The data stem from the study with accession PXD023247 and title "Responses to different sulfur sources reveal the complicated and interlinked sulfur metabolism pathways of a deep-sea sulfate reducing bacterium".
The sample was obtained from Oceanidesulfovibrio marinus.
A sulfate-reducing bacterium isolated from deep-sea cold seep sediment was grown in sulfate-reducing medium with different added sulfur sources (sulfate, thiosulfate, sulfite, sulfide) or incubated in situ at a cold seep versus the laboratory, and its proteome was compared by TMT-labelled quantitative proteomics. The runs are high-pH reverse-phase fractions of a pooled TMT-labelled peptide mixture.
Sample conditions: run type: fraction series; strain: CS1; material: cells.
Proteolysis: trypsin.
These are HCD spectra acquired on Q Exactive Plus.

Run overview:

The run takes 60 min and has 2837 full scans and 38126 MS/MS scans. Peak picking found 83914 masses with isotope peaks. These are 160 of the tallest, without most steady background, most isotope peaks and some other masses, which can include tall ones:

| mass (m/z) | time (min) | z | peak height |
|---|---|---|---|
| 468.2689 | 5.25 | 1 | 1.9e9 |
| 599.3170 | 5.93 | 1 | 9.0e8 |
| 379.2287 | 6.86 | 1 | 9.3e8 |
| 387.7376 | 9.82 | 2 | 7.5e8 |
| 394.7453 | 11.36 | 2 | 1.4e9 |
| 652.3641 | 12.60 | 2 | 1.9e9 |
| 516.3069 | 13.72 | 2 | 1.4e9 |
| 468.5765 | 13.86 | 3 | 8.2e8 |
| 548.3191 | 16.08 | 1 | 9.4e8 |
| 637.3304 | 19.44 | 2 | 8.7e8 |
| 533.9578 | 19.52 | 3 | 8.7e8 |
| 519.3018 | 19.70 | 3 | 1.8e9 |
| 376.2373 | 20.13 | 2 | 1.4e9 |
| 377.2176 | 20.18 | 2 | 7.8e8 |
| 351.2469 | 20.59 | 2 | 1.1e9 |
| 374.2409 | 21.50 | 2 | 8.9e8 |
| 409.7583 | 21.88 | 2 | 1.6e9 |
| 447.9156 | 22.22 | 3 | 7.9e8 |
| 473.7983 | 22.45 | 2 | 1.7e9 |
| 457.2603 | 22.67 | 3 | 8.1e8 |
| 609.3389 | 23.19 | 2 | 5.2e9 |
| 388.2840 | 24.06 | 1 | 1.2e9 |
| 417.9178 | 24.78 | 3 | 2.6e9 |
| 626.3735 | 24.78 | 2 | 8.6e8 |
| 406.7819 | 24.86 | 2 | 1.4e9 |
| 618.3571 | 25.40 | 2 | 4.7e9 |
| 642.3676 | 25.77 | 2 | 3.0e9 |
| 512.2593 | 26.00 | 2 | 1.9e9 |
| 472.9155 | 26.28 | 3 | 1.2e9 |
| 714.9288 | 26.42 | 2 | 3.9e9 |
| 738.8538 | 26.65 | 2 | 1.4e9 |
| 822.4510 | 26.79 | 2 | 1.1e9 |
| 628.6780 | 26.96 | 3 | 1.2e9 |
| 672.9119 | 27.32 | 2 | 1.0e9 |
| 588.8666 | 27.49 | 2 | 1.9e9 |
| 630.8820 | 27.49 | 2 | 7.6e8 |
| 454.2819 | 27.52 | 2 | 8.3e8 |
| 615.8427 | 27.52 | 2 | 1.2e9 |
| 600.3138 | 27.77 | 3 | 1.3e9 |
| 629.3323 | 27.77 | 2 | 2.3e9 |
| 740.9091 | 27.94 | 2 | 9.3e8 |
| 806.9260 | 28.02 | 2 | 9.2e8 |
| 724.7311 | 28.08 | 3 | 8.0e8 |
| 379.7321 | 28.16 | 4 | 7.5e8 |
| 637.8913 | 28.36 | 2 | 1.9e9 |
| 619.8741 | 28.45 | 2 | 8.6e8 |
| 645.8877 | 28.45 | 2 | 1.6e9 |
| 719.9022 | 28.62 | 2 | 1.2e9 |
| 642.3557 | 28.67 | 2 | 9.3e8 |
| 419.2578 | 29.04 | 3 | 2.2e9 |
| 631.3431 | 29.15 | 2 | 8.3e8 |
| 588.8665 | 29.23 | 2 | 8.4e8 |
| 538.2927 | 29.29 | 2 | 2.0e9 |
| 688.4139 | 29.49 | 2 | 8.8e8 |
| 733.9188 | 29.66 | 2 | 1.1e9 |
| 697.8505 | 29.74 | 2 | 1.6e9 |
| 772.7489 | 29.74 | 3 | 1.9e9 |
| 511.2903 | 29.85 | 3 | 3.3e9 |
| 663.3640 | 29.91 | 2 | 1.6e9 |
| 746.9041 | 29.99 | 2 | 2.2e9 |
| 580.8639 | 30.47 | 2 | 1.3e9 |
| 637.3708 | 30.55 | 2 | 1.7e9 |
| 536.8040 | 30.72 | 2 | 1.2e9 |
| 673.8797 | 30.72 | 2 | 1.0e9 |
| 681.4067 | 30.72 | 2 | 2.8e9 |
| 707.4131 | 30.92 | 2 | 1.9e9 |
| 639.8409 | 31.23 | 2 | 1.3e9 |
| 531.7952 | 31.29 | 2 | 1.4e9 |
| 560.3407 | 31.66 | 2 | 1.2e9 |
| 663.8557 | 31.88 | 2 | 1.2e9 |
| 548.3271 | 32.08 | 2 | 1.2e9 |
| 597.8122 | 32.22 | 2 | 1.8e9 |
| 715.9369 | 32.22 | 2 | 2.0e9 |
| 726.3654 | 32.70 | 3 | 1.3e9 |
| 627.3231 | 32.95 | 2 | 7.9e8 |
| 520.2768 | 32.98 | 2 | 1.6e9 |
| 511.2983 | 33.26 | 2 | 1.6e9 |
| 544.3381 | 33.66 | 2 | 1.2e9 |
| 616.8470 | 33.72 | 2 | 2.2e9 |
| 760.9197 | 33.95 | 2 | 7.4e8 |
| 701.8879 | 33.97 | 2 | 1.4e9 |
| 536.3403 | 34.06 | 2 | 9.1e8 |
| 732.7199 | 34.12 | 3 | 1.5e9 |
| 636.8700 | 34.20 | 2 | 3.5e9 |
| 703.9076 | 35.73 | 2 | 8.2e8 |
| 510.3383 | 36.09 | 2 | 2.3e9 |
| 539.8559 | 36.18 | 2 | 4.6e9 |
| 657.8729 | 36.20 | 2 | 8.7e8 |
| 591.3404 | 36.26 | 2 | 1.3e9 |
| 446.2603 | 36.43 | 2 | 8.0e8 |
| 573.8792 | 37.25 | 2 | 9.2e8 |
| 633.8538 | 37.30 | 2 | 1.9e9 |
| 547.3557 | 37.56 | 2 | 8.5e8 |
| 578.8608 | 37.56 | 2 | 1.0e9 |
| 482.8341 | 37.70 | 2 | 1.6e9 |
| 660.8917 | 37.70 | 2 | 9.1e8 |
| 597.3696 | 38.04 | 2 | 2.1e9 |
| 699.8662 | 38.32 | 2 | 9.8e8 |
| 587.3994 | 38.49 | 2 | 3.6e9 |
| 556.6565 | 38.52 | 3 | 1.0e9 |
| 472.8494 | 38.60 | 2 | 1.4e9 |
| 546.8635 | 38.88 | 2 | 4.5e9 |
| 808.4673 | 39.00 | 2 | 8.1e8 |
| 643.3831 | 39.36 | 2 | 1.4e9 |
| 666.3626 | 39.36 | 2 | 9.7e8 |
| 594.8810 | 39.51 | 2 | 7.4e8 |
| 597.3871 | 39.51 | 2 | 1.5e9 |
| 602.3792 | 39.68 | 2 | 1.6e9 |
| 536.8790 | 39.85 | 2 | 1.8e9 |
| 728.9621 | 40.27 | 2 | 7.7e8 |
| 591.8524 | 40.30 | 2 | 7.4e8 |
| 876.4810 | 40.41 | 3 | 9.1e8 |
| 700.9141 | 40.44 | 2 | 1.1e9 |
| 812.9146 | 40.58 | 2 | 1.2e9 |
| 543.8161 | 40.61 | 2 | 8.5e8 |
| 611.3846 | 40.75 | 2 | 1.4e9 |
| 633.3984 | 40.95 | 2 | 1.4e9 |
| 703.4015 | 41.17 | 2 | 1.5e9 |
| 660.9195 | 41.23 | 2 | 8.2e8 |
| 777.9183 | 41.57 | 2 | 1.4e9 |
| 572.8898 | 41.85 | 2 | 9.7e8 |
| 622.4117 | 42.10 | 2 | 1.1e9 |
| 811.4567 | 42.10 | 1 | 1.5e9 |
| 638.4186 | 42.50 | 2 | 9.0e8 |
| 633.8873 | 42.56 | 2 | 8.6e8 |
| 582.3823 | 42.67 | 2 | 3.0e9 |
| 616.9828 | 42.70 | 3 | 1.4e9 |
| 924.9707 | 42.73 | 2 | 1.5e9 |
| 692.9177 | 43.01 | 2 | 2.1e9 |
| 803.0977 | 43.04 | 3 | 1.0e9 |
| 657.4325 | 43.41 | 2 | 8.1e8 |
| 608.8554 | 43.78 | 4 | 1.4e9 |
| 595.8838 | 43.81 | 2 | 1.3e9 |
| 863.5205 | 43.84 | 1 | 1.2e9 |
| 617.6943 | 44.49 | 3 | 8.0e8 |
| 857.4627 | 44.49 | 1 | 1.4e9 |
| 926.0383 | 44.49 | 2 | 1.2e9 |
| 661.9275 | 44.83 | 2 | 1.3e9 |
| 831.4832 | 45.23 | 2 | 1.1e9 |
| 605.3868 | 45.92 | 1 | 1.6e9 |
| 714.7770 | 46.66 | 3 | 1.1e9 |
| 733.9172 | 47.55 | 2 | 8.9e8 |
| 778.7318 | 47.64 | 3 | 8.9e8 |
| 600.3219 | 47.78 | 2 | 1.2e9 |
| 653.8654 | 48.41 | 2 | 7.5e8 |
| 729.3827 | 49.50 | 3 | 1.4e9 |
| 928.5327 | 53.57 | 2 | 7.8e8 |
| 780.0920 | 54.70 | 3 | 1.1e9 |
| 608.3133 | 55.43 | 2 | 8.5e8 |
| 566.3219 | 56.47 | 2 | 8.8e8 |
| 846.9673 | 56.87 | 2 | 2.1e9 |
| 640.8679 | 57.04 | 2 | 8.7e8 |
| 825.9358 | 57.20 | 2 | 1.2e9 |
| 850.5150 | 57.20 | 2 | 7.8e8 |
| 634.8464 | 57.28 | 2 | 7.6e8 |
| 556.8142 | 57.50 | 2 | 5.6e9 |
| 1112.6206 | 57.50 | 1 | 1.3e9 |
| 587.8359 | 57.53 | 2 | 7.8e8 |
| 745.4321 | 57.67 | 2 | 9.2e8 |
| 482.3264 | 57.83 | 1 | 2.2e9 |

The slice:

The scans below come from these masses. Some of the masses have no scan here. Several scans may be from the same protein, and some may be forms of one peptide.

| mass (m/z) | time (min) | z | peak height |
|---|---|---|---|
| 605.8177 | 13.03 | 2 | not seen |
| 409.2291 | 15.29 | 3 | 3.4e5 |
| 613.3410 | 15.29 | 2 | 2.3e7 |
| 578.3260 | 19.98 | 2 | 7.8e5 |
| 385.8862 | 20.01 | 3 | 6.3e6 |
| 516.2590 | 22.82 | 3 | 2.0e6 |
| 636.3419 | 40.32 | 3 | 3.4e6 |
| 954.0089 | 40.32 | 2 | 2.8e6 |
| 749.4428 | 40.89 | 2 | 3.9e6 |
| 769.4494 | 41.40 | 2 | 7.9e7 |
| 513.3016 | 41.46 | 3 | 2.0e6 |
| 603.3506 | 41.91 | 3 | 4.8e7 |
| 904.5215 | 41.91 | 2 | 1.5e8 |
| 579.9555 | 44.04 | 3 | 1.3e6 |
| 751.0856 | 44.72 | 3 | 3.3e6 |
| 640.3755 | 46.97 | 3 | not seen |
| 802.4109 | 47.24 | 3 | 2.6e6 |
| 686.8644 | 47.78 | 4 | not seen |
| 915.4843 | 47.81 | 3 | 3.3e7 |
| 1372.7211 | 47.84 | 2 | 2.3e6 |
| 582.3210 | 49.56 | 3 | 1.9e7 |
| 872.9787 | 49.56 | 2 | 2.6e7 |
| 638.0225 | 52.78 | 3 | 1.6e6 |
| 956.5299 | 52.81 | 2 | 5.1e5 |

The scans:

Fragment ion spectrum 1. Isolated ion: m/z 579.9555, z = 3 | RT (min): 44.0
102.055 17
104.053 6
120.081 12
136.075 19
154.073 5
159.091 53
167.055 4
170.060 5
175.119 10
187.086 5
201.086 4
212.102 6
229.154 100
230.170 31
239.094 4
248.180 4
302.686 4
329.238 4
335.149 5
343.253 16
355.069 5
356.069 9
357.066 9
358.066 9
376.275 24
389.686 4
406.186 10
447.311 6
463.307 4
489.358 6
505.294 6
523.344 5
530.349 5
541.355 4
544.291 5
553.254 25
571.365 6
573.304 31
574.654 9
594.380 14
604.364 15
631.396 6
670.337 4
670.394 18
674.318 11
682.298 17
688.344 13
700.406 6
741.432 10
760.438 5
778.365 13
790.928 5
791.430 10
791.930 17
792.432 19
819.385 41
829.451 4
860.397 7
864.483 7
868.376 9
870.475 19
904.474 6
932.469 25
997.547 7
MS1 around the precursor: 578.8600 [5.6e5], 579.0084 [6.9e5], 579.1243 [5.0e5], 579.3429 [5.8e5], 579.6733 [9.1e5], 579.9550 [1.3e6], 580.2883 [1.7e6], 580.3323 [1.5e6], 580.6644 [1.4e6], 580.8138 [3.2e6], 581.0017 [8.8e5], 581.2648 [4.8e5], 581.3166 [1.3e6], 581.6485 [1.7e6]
Best match: (+229.16)-LPTEAEWEFAC(+57.02)R (near certain, 99%)
Peak annotations:
102.055 imm E
120.081 imm F
159.091 imm W
175.119 y1
230.170 tag ion
335.149 y2
343.253 b1
406.186 y3
523.344 b3-H2O
541.355 b3
553.254 y4
670.394 b4
682.298 y5
741.432 b5
868.376 y6
870.475 b6

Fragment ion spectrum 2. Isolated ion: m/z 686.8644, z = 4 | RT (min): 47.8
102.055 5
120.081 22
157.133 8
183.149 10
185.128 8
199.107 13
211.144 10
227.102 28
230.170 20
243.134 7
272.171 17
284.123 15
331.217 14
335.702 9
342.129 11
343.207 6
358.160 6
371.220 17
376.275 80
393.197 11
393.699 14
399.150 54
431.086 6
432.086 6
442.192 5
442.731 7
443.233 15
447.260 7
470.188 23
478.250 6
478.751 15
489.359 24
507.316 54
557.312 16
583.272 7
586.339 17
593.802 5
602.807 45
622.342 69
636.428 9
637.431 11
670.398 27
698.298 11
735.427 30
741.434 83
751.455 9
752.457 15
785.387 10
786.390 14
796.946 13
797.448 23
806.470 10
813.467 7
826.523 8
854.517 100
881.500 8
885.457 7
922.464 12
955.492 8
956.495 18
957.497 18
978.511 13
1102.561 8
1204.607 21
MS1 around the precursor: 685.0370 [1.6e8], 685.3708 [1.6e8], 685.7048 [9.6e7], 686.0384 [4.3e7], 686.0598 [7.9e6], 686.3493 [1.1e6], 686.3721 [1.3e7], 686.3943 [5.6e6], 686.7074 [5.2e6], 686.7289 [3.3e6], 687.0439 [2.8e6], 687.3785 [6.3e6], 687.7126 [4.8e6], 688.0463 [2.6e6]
Best match: (+229.16)-DGAIVQVGAPEDILTNPSTEYVAR (toss-up, 60%)
Peak annotations:
102.055 imm E
230.170 tag ion
586.339 b4
813.467 b6
922.464 y8
957.497 y18-H2O(2+)

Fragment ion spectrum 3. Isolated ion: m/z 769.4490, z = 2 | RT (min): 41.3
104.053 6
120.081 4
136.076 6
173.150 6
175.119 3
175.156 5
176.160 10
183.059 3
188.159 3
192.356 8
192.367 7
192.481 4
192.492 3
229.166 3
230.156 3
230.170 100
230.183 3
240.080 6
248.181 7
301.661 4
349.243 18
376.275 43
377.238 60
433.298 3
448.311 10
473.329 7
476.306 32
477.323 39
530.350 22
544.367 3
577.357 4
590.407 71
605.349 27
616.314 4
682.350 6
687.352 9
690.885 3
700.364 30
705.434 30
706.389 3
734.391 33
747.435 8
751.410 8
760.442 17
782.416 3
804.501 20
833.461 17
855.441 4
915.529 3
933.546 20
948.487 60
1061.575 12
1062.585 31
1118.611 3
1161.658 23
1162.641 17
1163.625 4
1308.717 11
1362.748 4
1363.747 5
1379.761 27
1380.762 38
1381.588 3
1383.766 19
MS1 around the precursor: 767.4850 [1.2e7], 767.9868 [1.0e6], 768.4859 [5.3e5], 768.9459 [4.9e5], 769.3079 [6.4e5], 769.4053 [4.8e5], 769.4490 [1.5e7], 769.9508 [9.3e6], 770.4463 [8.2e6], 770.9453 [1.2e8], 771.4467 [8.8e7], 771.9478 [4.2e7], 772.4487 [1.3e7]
Best match: (+229.16)-FVEEVDITK(+229.16) (near certain, 99%)
Peak annotations:
120.081 imm F
230.170 tag ion
349.243 a1
376.275 y1
377.238 b1
448.311 a2
476.306 b2
477.323 y2
577.357 a3
590.407 y3
605.349 b3
705.434 y4
734.391 b4
760.442 parent-H2O(2+)
804.501 y5
833.461 b5
915.529 y6-H2O
933.546 y6
948.487 b6
1061.575 b7
1062.585 y7
1161.658 y8

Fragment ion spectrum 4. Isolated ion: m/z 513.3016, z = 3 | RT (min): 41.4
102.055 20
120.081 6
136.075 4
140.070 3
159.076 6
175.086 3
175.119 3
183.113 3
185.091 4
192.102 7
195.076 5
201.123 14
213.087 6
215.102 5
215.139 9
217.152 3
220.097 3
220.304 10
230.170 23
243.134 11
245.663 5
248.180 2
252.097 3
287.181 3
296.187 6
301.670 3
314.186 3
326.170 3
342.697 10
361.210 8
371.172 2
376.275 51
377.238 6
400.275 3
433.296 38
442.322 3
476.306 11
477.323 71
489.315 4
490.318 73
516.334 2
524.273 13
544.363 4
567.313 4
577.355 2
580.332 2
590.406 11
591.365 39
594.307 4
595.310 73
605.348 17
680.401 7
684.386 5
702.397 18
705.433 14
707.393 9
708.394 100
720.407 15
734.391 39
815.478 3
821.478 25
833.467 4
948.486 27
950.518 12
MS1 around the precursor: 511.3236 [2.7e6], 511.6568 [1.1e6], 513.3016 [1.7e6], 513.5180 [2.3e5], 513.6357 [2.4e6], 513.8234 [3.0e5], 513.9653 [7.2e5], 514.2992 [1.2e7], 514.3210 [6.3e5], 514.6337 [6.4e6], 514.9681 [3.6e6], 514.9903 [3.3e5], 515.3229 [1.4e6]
Same neutral mass as scan 3, in a different charge state and at about the same time. The peaks in common include that scan's b3, b4, b5, b6, y1, y2, y3 and y4.
Best match: (+229.16)-FVEEVDITK(+229.16) (near certain, 99%)
Peak annotations:
102.055 imm E
120.081 imm F
230.170 tag ion
376.275 y1
377.238 b1
476.306 b2
477.323 y2
577.355 a3
590.406 y3
605.348 b3
705.433 y4
734.391 b4
833.467 b5
948.486 b6
Probably co-isolated: (+229.16)-MYAIIETGGK(+229.16)/3 at m/z 514.30, with y2 433.296, y3 490.318, b2 524.273, y4 591.365, b3 595.310, b4 708.394, y5 720.407, b5 821.478, b6 950.518

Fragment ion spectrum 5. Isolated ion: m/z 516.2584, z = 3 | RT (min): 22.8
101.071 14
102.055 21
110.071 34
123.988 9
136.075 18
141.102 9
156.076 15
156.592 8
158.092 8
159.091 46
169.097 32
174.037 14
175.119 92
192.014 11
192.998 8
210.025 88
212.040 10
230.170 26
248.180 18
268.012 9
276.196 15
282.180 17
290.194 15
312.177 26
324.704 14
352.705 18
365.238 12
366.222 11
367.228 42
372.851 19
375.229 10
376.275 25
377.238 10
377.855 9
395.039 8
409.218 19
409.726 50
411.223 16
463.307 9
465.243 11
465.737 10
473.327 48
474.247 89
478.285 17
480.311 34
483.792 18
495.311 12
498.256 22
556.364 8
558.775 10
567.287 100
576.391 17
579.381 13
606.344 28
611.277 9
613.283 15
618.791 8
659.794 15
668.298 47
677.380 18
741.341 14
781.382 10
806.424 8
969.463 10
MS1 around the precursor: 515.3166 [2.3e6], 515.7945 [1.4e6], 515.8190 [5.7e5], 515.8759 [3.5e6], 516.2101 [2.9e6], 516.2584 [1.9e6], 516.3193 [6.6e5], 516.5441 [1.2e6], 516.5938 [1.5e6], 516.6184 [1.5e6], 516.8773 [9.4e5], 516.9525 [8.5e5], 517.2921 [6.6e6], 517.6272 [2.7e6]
Best match: (+229.16)-FTQAEQDWHR (near certain, 99%)
Peak annotations:
101.071 imm Q
102.055 imm E
110.071 imm H
156.592 y2(2+)
158.092 y1-NH3
159.091 imm W
175.119 y1
230.170 tag ion
312.177 y2
377.238 b1
478.285 b2
498.256 y3
606.344 b3
613.283 y4
677.380 b4
741.341 y5
806.424 b5

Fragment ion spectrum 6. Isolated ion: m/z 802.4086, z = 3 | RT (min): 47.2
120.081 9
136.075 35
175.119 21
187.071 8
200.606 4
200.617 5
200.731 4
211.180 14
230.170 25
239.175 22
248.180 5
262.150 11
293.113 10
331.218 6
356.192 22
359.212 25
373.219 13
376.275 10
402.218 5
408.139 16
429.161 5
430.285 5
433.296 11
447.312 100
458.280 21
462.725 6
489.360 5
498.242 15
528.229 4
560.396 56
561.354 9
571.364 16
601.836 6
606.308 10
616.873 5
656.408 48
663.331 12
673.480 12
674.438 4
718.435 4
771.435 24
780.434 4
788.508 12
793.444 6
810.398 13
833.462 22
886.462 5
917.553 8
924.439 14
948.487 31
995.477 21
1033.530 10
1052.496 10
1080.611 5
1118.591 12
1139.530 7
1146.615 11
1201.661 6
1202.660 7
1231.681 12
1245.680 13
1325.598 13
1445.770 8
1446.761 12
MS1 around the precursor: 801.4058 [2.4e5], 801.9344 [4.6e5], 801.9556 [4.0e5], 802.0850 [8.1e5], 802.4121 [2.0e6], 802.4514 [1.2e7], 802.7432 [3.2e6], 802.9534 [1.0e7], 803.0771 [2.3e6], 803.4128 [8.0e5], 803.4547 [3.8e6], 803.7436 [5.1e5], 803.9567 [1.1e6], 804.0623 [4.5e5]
Best match: (+229.16)-DEALRDETVQ(+0.98)GVLTWAESR (long shot, 25%) or (+229.16)-DHRGC(+57.02)TAMIADREHTLHR (long shot, 15%)
Peak annotations for the leading candidate:
175.119 y1
230.170 tag ion
262.150 y2

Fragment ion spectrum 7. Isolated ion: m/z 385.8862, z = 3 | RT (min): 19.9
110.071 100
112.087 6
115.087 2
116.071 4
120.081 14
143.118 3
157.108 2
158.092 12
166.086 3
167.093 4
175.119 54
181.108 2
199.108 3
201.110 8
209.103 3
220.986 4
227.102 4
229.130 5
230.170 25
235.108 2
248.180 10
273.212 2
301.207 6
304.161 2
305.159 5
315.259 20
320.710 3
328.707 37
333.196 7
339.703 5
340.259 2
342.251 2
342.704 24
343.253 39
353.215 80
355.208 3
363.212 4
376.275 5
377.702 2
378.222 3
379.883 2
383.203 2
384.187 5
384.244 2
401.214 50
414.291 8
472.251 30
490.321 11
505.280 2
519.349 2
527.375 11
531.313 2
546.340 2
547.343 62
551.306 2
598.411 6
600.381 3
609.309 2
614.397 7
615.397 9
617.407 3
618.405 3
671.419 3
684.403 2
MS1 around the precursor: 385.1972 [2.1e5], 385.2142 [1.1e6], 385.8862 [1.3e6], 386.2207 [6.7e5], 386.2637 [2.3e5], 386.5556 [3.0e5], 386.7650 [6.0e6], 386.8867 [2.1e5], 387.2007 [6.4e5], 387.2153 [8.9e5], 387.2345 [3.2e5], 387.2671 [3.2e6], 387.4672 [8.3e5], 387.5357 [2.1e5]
Best match: (+229.16)-IFGHAPER (near certain, 99%)
Peak annotations:
110.071 imm H
112.087 imm R-NH3
120.081 imm F
157.108 y1-H2O
158.092 y1-NH3
175.119 y1
181.108 internal HA-CO
199.108 internal PE-CO
201.110 y3(2+)
209.103 internal HA
227.102 internal PE
230.170 tag ion
304.161 y2
305.159 y5(2+)
315.259 a1
342.704 b4(2+)
343.253 b1
378.222 b5(2+)
379.883 parent-H2O(3+)
383.203 y3-H2O
384.187 y3-NH3
401.214 y3
472.251 y4
490.321 b2
519.349 a3
547.343 b3
609.309 y5
684.403 b4

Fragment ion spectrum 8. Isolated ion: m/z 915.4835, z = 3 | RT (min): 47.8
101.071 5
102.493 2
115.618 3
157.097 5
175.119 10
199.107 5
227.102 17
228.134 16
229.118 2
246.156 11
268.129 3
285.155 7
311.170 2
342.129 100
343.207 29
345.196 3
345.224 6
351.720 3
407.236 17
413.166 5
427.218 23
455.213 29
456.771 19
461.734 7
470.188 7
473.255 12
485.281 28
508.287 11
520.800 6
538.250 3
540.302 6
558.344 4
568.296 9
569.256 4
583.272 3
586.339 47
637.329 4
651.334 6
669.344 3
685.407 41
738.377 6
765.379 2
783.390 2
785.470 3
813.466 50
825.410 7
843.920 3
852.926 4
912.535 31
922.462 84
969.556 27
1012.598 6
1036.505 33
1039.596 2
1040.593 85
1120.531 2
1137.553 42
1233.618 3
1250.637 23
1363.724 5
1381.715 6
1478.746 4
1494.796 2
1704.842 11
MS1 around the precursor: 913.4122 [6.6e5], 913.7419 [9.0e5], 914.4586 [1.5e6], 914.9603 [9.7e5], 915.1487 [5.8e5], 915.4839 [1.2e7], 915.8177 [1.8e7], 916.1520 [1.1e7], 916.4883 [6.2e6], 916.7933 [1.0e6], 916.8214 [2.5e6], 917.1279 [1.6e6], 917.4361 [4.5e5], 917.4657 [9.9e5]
Best match: (+229.16)-DGAIVQVGAPEDILTNPSTEYVAR (near certain, 99%)
Peak annotations:
101.071 imm Q
157.097 internal VG
175.119 y1
199.107 internal PE-CO
227.102 internal PE
228.134 internal VQ
229.118 internal DI
246.156 y2
285.155 internal QVG
342.129 internal PED
345.196 b1
345.224 y3
413.166 internal APED
455.213 internal PEDI
461.734 y8(2+)
473.255 b3
508.287 y4
558.344 a4
568.296 internal PEDIL
586.339 b4
637.329 y5
669.344 internal PEDILT
685.407 b5
738.377 y6
785.470 a6
813.466 b6
825.410 y7
843.920 y15-H2O(2+)
852.926 y15(2+)
912.535 b7
922.462 y8
969.556 b8
1012.598 a9
1036.505 y9
1040.593 b9
1120.531 y10-NH3
1137.553 y10
1233.618 y11-NH3
1250.637 y11
1363.724 y12
1381.715 b12
1478.746 y13
1494.796 b13
1704.842 y15

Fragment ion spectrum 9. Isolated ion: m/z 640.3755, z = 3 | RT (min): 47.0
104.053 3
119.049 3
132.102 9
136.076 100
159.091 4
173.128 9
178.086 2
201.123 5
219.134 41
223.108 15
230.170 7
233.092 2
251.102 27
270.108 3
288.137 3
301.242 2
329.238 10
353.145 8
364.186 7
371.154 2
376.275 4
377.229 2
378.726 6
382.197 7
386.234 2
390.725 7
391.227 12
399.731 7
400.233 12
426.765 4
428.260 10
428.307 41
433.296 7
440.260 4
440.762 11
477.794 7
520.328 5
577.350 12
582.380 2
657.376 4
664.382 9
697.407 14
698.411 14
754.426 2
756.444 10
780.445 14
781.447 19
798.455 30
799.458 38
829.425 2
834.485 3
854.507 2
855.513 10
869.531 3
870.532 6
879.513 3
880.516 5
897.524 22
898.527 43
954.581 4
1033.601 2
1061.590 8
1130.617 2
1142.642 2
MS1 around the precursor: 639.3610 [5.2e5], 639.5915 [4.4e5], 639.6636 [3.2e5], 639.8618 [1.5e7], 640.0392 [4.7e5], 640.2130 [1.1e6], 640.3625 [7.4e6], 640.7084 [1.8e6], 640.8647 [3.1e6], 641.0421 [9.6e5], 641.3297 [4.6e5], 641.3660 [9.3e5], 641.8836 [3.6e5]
Best match: (+229.16)-QGEIVVVMGLSGSGK(+229.16) (very likely, 90%)
Peak annotations:
104.053 imm M
230.170 tag ion
376.275 y1
433.296 y2
520.328 y3
577.350 y4
657.376 b4
664.382 y5
756.444 b5
781.447 y14(2+)
834.485 y7
855.513 b6
954.581 b7
1142.642 b9
Probably co-isolated: (+229.16)-VVPGDTVYSL/2 at m/z 639.86, with y1 132.102, y2 219.134, y3 382.197, b2 428.307, b4 582.380, b5 697.407, b6 798.455, b7 897.524

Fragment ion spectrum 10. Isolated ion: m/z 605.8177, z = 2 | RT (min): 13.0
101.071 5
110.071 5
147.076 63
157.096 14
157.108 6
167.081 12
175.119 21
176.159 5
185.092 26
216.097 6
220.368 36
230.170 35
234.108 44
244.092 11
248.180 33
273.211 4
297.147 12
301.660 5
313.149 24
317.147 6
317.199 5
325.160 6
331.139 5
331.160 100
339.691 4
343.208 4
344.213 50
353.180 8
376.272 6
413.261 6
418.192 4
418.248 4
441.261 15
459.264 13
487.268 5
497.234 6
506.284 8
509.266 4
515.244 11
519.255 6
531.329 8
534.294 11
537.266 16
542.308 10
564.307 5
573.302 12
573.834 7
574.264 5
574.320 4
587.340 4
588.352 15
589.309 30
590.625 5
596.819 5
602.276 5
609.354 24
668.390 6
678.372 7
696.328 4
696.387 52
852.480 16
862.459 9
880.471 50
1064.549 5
Best match: (+229.16)-NPPASPSPSQ (near certain, 99%)
Peak annotations:
101.071 imm Q
147.076 y1
157.096 internal SP-CO
167.081 internal SP-H2O
185.092 internal SP
216.097 y2-H2O
230.170 tag ion
234.108 y2
313.149 y3-H2O
331.160 y3
344.213 b1
353.180 internal PPAS
418.192 y4
441.261 b2
497.234 y5-H2O
515.244 y5
537.266 internal PPASPS
602.276 y6
609.354 b4
668.390 a5
678.372 b5-H2O
696.387 b5
852.480 a7
862.459 b7-H2O
880.471 b7
1064.549 b9

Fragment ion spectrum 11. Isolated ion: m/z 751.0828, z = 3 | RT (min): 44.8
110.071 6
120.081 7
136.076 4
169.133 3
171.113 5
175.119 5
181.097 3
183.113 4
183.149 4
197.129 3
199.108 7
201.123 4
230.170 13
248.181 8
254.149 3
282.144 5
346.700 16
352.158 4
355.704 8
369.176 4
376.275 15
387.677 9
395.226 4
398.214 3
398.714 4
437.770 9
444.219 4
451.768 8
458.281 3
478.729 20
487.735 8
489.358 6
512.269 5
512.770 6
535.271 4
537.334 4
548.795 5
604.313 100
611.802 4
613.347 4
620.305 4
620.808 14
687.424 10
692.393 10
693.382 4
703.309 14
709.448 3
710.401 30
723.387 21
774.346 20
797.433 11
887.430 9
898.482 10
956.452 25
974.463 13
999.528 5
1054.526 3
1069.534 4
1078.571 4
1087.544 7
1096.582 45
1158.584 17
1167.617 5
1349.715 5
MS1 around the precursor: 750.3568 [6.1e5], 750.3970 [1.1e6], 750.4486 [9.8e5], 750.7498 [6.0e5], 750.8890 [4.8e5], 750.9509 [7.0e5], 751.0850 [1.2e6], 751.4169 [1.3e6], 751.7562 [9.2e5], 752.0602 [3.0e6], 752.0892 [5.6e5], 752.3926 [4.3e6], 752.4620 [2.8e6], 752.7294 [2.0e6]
Best match: (+229.16)-DLPHPLPVVDDDGYLK(+229.16) (near certain, 99%)
Peak annotations:
110.071 imm H
136.076 imm Y
230.170 tag ion
346.700 b4(2+)
376.275 y1
395.226 b5(2+)
451.768 b6(2+)
458.281 b2
489.358 y2
692.393 b4
709.448 y4
723.387 y11-NH3(2+)
1054.526 y7
1349.715 y10

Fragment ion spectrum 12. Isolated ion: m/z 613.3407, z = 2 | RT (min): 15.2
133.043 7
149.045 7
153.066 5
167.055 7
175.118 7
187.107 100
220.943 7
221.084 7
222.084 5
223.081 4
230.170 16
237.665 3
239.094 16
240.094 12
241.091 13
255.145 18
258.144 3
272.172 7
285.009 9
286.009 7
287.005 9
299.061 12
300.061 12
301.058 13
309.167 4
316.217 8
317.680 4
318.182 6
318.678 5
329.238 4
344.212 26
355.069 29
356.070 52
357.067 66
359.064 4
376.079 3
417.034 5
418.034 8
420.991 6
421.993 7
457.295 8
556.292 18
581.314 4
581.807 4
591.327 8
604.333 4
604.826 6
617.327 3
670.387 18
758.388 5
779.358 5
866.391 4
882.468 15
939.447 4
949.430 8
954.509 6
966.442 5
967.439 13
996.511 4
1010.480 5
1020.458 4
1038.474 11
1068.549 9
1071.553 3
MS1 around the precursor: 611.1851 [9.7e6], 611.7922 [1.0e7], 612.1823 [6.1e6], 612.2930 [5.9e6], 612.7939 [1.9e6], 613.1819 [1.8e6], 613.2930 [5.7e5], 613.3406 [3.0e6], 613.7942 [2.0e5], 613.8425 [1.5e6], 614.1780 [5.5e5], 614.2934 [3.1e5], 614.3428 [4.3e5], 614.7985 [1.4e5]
Best match: (+229.16)-NPDTTPVPR (near certain, 99%)
Peak annotations:
175.118 y1
230.170 tag ion
255.145 y2-NH3
272.172 y2
316.217 a1
344.212 b1
556.292 b3
604.333 parent-H2O(2+)
604.826 parent-NH3(2+)
670.387 y6
758.388 b5
882.468 y8
954.509 b7

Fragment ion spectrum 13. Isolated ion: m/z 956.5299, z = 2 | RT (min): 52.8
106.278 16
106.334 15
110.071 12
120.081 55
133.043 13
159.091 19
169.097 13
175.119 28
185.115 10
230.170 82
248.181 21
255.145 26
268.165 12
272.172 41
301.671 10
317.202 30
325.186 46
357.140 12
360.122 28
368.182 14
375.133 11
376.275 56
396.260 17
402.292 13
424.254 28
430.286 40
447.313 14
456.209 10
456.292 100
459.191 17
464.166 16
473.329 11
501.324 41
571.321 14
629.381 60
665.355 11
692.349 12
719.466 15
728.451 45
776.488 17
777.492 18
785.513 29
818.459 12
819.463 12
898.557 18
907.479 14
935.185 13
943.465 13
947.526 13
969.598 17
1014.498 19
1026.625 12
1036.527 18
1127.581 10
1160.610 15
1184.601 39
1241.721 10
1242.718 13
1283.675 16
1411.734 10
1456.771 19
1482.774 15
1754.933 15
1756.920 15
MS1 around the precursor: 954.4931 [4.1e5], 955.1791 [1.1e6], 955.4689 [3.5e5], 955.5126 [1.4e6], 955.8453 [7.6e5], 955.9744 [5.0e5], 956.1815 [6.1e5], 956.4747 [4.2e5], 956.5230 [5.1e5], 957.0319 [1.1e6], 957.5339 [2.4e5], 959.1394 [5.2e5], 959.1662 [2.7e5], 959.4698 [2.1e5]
Best match: (+229.16)-SLAQVGLAGWEDALPR (near certain, 99%)
Peak annotations:
159.091 imm W
175.119 y1
230.170 tag ion
255.145 y2-NH3
272.172 y2
317.202 b1
402.292 a2
430.286 b2
456.292 y4
473.329 a3
501.324 b3
571.321 y5
629.381 b4
728.451 b5
898.557 b7
943.465 y8
947.526 parent-H2O(2+)
969.598 b8
1014.498 y9
1026.625 b9
1127.581 y10
1184.601 y11
1283.675 y12
1411.734 y13
1456.771 b12
1482.774 y14

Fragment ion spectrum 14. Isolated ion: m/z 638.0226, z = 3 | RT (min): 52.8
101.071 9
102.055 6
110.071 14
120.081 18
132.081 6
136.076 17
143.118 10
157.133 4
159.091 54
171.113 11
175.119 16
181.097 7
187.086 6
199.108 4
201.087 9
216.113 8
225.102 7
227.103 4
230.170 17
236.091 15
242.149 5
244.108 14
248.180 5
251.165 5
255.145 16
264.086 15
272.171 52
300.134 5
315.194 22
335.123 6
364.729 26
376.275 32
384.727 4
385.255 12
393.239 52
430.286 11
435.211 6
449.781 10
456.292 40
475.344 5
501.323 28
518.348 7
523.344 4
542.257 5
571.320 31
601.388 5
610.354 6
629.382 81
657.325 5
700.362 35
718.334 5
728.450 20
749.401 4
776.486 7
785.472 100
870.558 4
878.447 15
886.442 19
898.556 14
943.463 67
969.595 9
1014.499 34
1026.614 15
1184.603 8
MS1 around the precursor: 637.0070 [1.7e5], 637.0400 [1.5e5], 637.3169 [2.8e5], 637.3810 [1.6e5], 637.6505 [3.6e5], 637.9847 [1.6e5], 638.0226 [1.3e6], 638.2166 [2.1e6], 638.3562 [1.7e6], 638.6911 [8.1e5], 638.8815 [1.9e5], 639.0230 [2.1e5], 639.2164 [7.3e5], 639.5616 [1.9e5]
The same neutral mass as scan 13, at another charge and at about the same time. Shared peaks include that scan's b9, y1, y2, y4, y5, y8, y9 and y11.
Best match: (+229.16)-SLAQVGLAGWEDALPR (near certain, 99%)
Peak annotations:
101.071 imm Q
102.055 imm E
143.118 internal GL-CO
159.091 imm W
171.113 internal GL
175.119 y1
216.113 internal GW-CO
230.170 tag ion
242.149 internal GLA
244.108 internal GW
255.145 y2-NH3
272.171 y2
385.255 y3
430.286 b2
435.211 y7-NH3(2+)
456.292 y4
501.323 b3
571.320 y5
601.388 a4
629.382 b4
700.362 y6
728.450 b5
785.472 b6
870.558 a7
886.442 y7
898.556 b7
943.463 y8
969.595 b8
1014.499 y9
1026.614 b9
1184.603 y11

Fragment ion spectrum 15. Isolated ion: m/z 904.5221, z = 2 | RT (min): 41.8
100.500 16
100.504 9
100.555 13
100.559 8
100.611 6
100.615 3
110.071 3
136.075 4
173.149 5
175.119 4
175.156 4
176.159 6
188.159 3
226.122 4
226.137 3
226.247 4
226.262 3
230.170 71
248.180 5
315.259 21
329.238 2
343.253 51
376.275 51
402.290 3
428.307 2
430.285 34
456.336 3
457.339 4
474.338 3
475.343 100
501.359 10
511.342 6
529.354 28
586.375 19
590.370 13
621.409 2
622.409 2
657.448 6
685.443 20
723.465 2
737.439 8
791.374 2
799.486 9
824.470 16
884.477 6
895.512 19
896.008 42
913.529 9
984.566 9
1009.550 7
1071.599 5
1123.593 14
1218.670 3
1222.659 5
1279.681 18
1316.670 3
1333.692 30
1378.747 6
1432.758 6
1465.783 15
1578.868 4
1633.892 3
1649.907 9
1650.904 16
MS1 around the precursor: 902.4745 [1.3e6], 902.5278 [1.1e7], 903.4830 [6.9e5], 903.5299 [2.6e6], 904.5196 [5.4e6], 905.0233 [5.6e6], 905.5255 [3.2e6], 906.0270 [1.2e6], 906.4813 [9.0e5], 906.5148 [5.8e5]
Best match: (+229.16)-LSVGVNNASFDVK(+229.16) (near certain, 99%)
Peak annotations:
230.170 tag ion
315.259 a1
343.253 b1
376.275 y1
402.290 a2
430.285 b2
475.343 y2
501.359 a3
511.342 b3-H2O
529.354 b3
586.375 b4
590.370 y3
657.448 a5
685.443 b5
737.439 y4
799.486 b6
824.470 y5
895.512 y6
896.008 parent-NH3(2+)
913.529 b7
984.566 b8
1009.550 y7
1071.599 b9
1123.593 y8
1218.670 b10
1222.659 y9
1279.681 y10
1316.670 b11-NH3
1333.692 b11
1378.747 y11
1432.758 b12
1465.783 y12

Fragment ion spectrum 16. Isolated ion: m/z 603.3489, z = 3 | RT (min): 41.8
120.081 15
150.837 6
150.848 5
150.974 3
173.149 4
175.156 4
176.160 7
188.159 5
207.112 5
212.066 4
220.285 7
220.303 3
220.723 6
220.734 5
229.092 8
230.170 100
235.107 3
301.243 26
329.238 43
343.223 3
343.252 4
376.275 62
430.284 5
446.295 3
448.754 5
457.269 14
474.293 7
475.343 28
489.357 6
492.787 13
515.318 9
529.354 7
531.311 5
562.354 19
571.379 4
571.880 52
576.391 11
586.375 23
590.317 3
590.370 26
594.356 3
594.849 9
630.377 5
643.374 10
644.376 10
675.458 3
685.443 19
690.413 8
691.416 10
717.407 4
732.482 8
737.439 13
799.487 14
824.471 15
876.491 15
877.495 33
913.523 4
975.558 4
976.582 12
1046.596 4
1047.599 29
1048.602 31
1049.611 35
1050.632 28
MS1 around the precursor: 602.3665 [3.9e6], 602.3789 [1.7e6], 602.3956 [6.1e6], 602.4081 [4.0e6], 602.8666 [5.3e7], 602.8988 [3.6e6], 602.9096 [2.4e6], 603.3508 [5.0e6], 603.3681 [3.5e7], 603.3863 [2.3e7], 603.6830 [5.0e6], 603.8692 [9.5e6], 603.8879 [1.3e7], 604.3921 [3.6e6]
The same neutral mass as scan 15, at another charge and at about the same time. Recurring here: scan 15's b5, b6, b7, y1, y2, y3, y4 and y5.
Best match: (+229.16)-LSVGVNNASFDVK(+229.16) (near certain, 99%)
Peak annotations:
120.081 imm F
230.170 tag ion
343.252 b1
376.275 y1
430.284 b2
475.343 y2
529.354 b3
586.375 b4
590.370 y3
685.443 b5
737.439 y4
799.487 b6
824.471 y5
877.495 y6-H2O
913.523 b7
Probably co-isolated: (+229.16)-PFGVSLK(+229.16)/2 at m/z 603.39, with b2 474.293, y2 489.357, b3 531.311, y3 576.391, b4 630.377, y4 675.458, b5 717.407, y5 732.482

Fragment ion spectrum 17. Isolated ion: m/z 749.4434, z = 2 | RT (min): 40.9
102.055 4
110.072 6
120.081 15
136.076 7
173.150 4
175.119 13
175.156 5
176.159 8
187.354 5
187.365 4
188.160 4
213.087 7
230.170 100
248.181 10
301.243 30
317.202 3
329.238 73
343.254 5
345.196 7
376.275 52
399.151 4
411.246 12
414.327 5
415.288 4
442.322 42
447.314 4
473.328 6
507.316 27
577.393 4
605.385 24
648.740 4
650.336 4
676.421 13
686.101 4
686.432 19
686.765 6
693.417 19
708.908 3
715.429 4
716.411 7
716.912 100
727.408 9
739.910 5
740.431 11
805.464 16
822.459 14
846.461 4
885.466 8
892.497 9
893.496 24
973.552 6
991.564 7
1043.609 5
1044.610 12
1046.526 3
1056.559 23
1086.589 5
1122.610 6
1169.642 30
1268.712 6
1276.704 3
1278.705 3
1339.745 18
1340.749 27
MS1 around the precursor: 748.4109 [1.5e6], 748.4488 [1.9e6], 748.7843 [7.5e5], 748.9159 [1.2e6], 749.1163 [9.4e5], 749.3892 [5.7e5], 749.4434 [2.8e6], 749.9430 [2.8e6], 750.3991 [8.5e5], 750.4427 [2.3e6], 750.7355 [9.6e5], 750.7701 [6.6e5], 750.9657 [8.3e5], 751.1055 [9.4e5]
Best match: (+229.16)-VLYAESVMK(+229.16) (near certain, 99%)
Peak annotations:
102.055 imm E
136.076 imm Y
230.170 tag ion
301.243 a1
329.238 b1
376.275 y1
414.327 a2
442.322 b2
507.316 y2
577.393 a3
605.385 b3
676.421 b4
693.417 y4
740.431 parent-H2O(2+)
805.464 b5
822.459 y5
892.497 b6
893.496 y6
973.552 b7-H2O
991.564 b7
1056.559 y7
1122.610 b8
1169.642 y8

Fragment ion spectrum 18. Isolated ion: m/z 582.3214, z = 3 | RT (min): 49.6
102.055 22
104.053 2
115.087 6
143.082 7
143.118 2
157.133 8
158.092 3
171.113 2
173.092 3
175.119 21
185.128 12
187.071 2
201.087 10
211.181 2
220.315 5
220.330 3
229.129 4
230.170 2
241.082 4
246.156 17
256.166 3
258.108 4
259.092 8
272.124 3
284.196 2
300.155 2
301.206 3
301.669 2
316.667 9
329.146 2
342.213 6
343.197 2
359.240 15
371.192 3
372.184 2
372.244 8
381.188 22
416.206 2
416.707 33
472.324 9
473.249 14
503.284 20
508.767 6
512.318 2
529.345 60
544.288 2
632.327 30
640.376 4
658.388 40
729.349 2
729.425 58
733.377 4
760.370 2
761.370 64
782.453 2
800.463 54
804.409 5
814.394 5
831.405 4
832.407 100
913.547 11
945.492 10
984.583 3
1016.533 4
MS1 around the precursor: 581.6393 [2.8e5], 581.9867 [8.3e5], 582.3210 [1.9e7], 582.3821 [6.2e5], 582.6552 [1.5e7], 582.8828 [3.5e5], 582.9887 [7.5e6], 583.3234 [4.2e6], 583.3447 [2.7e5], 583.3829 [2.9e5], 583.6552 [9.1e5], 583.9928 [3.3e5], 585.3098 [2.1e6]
Best match: (+229.16)-AAMEEALAAEGILAR (near certain, 99%)
Peak annotations:
102.055 imm E
104.053 imm M
115.087 internal AA-CO
143.082 internal AA
143.118 internal GI-CO
157.133 internal AL-CO
158.092 y1-NH3
171.113 internal GI
173.092 internal EA-CO
175.119 y1
185.128 internal AL
187.071 internal EG
201.087 internal EA
229.129 y2-NH3
230.170 tag ion
241.082 internal EE-H2O
246.156 y2
256.166 internal ALA
258.108 internal AEG
259.092 internal EE
272.124 internal AAE
284.196 internal GIL
300.155 internal EGI
301.206 b1
329.146 internal AAEG
342.213 y3-NH3
359.240 y3
371.192 internal AEGI
372.244 b2
472.324 y4
503.284 b3
512.318 y5-NH3
529.345 y5
632.327 b4
640.376 y6-H2O
658.388 y6
729.425 y7
733.377 a5
761.370 b5
782.453 y8-H2O
800.463 y8
804.409 a6
814.394 b6-H2O
832.407 b6
913.547 y9
945.492 b7
984.583 y10
1016.533 b8

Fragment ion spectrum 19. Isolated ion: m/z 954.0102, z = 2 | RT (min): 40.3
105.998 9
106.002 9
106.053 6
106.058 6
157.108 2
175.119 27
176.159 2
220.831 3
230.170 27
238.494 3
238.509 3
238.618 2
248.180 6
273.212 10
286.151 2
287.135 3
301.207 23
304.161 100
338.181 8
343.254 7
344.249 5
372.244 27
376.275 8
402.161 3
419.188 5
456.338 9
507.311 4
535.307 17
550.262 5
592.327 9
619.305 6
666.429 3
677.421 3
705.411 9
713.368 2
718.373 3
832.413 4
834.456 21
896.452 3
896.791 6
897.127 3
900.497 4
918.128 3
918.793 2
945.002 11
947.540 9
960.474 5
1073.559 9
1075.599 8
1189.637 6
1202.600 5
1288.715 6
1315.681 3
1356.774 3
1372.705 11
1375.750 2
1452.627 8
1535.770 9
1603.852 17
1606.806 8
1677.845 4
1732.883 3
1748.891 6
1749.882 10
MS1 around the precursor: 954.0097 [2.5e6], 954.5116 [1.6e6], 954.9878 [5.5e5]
Best match: (+229.16)-AAYGLEIQNVSLDER (near certain, 99%)
Peak annotations:
157.108 y1-H2O
175.119 y1
230.170 tag ion
273.212 a1
286.151 y2-H2O
287.135 y2-NH3
301.207 b1
304.161 y2
344.249 a2
372.244 b2
402.161 y3-NH3
419.188 y3
507.311 a3
535.307 b3
592.327 b4
619.305 y5
677.421 a5
705.411 b5
718.373 y6
832.413 y7
834.456 b6
945.002 parent-H2O(2+)
947.540 b7
960.474 y8
1073.559 y9
1075.599 b8
1189.637 b9
1202.600 y10
1288.715 b10
1315.681 y11
1372.705 y12
1375.750 b11
1535.770 y13
1603.852 b13
1606.806 y14
1732.883 b14

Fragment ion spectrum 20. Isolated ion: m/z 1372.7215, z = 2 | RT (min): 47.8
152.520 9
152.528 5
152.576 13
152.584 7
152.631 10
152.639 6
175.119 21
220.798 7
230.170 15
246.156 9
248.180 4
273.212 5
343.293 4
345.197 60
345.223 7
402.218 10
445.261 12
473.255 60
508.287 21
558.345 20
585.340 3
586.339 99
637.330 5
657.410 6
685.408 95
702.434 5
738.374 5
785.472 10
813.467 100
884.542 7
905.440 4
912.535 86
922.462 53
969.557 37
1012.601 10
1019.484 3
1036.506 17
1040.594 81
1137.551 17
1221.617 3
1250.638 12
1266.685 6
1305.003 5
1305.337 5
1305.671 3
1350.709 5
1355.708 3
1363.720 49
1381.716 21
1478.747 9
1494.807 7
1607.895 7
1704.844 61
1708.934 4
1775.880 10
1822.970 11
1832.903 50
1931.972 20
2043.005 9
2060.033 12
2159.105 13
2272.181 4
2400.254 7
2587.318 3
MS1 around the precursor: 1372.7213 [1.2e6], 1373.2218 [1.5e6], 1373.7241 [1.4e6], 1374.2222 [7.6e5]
Same neutral mass as scan 8, in a different charge state and at about the same time. Shared peaks include scan 8's y6, y8, y9, y10, y11, y12, y13 and y15.
Best match: (+229.16)-DGAIVQVGAPEDILTNPSTEYVAR (near certain, 99%)
Peak annotations:
175.119 y1
230.170 tag ion
246.156 y2
345.197 b1
345.223 y3
402.218 b2
445.261 a3
473.255 b3
508.287 y4
558.345 a4
586.339 b4
637.330 y5
657.410 a5
685.408 b5
738.374 y6
785.472 a6
813.467 b6
884.542 a7
905.440 y8-NH3
912.535 b7
922.462 y8
969.557 b8
1012.601 a9
1019.484 y9-NH3
1036.506 y9
1040.594 b9
1137.551 y10
1250.638 y11
1266.685 b11
1363.720 y12
1381.716 b12
1478.747 y13
1494.807 b13
1607.895 b14
1704.844 y15
1708.934 b15
1775.880 y16
1822.970 b16
1832.903 y17
1931.972 y18
2043.005 y19-NH3
2060.033 y19
2159.105 y20
2272.181 y21

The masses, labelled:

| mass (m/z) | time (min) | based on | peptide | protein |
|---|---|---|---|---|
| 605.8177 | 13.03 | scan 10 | (+229.16)-NPPASPSPSQ | Formylglycine-generating enzyme family protein (A0A6P1ZPN7) |
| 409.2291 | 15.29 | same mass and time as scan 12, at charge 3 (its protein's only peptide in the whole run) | (+229.16)-NPDTTPVPR | Carboxymuconolactone decarboxylase family protein (A0A6P1ZEQ9) (rests on one peptide) |
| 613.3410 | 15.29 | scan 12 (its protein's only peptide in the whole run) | (+229.16)-NPDTTPVPR | Carboxymuconolactone decarboxylase family protein (A0A6P1ZEQ9) (rests on one peptide) |
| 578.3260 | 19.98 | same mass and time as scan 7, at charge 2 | (+229.16)-IFGHAPER | Glycine betaine/L-proline ABC transporter ATP-binding protein (A0A6P1ZPP9) |
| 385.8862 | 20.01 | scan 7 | (+229.16)-IFGHAPER | Glycine betaine/L-proline ABC transporter ATP-binding protein (A0A6P1ZPP9) |
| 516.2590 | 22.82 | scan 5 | (+229.16)-FTQAEQDWHR | Nucleoside 2-deoxyribosyltransferase (A0ABX6NL06) |
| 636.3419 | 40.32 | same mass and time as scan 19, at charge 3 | (+229.16)-AAYGLEIQNVSLDER | Glycine betaine/L-proline ABC transporter ATP-binding protein (A0A6P1ZPP9) |
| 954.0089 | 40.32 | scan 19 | (+229.16)-AAYGLEIQNVSLDER | Glycine betaine/L-proline ABC transporter ATP-binding protein (A0A6P1ZPP9) |
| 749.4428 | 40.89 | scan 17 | (+229.16)-VLYAESVMK(+229.16) | Glycine betaine/L-proline ABC transporter ATP-binding protein (A0A6P1ZPP9) |
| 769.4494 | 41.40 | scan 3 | (+229.16)-FVEEVDITK(+229.16) | Glycine betaine/L-proline ABC transporter ATP-binding protein (A0A6P1ZPP9) |
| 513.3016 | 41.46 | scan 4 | (+229.16)-FVEEVDITK(+229.16) | Glycine betaine/L-proline ABC transporter ATP-binding protein (A0A6P1ZPP9) |
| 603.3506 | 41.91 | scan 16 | (+229.16)-LSVGVNNASFDVK(+229.16) | Glycine betaine/L-proline ABC transporter ATP-binding protein (A0A6P1ZPP9) |
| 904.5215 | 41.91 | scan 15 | (+229.16)-LSVGVNNASFDVK(+229.16) | Glycine betaine/L-proline ABC transporter ATP-binding protein (A0A6P1ZPP9) |
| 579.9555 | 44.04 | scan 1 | (+229.16)-LPTEAEWEFAC(+57.02)R | Formylglycine-generating enzyme family protein (A0A6P1ZPN7) |
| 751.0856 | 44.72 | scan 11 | (+229.16)-DLPHPLPVVDDDGYLK(+229.16) | Glycine betaine/L-proline ABC transporter ATP-binding protein (A0A6P1ZPP9) |
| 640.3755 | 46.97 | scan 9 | (+229.16)-QGEIVVVMGLSGSGK(+229.16) | Glycine betaine/L-proline ABC transporter ATP-binding protein (A0A6P1ZPP9) |
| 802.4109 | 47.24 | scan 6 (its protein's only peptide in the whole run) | (+229.16)-DEALRDETVQ(+0.98)GVLTWAESR (only a guess) | TlyA family RNA methyltransferase (A0ABX6NIH5), if the peptide is right (rests on one peptide) |
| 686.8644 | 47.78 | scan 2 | (+229.16)-DGAIVQVGAPEDILTNPSTEYVAR (uncertain) | Glycine betaine/L-proline ABC transporter ATP-binding protein (A0A6P1ZPP9), if the peptide is right |
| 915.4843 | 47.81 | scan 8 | (+229.16)-DGAIVQVGAPEDILTNPSTEYVAR | Glycine betaine/L-proline ABC transporter ATP-binding protein (A0A6P1ZPP9) |
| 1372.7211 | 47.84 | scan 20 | (+229.16)-DGAIVQVGAPEDILTNPSTEYVAR | Glycine betaine/L-proline ABC transporter ATP-binding protein (A0A6P1ZPP9) |
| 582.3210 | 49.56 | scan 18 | (+229.16)-AAMEEALAAEGILAR | Nucleoside 2-deoxyribosyltransferase (A0ABX6NL06) |
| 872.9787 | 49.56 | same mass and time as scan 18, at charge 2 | (+229.16)-AAMEEALAAEGILAR | Nucleoside 2-deoxyribosyltransferase (A0ABX6NL06) |
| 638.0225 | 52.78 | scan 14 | (+229.16)-SLAQVGLAGWEDALPR | Glycine betaine/L-proline ABC transporter ATP-binding protein (A0A6P1ZPP9) |
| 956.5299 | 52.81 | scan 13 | (+229.16)-SLAQVGLAGWEDALPR | Glycine betaine/L-proline ABC transporter ATP-binding protein (A0A6P1ZPP9) |

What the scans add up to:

- Scans 1 and 10: 2 peptides of Formylglycine-generating enzyme family protein (DQK91_00645, A0A6P1ZPN7). These scans cover residues 171-182 and 301-310 of its 310 residues.
- Scans 3, 4, 7, 8, 9, 11, 13, 14, 15, 16, 17, 19 and 20: 9 peptides of Glycine betaine/L-proline ABC transporter ATP-binding protein (DQK91_00750, A0A6P1ZPP9). These scans cover residues 12-19, 39-66, 126-140, 147-162, 239-280 and 363-378 of its 411 residues. Scan 2 may belong here too.
- Scans 5 and 18: 2 peptides of Nucleoside 2-deoxyribosyltransferase (E8L03_14550, A0ABX6NL06). These scans cover residues 10-19 and 23-37 of its 150 residues.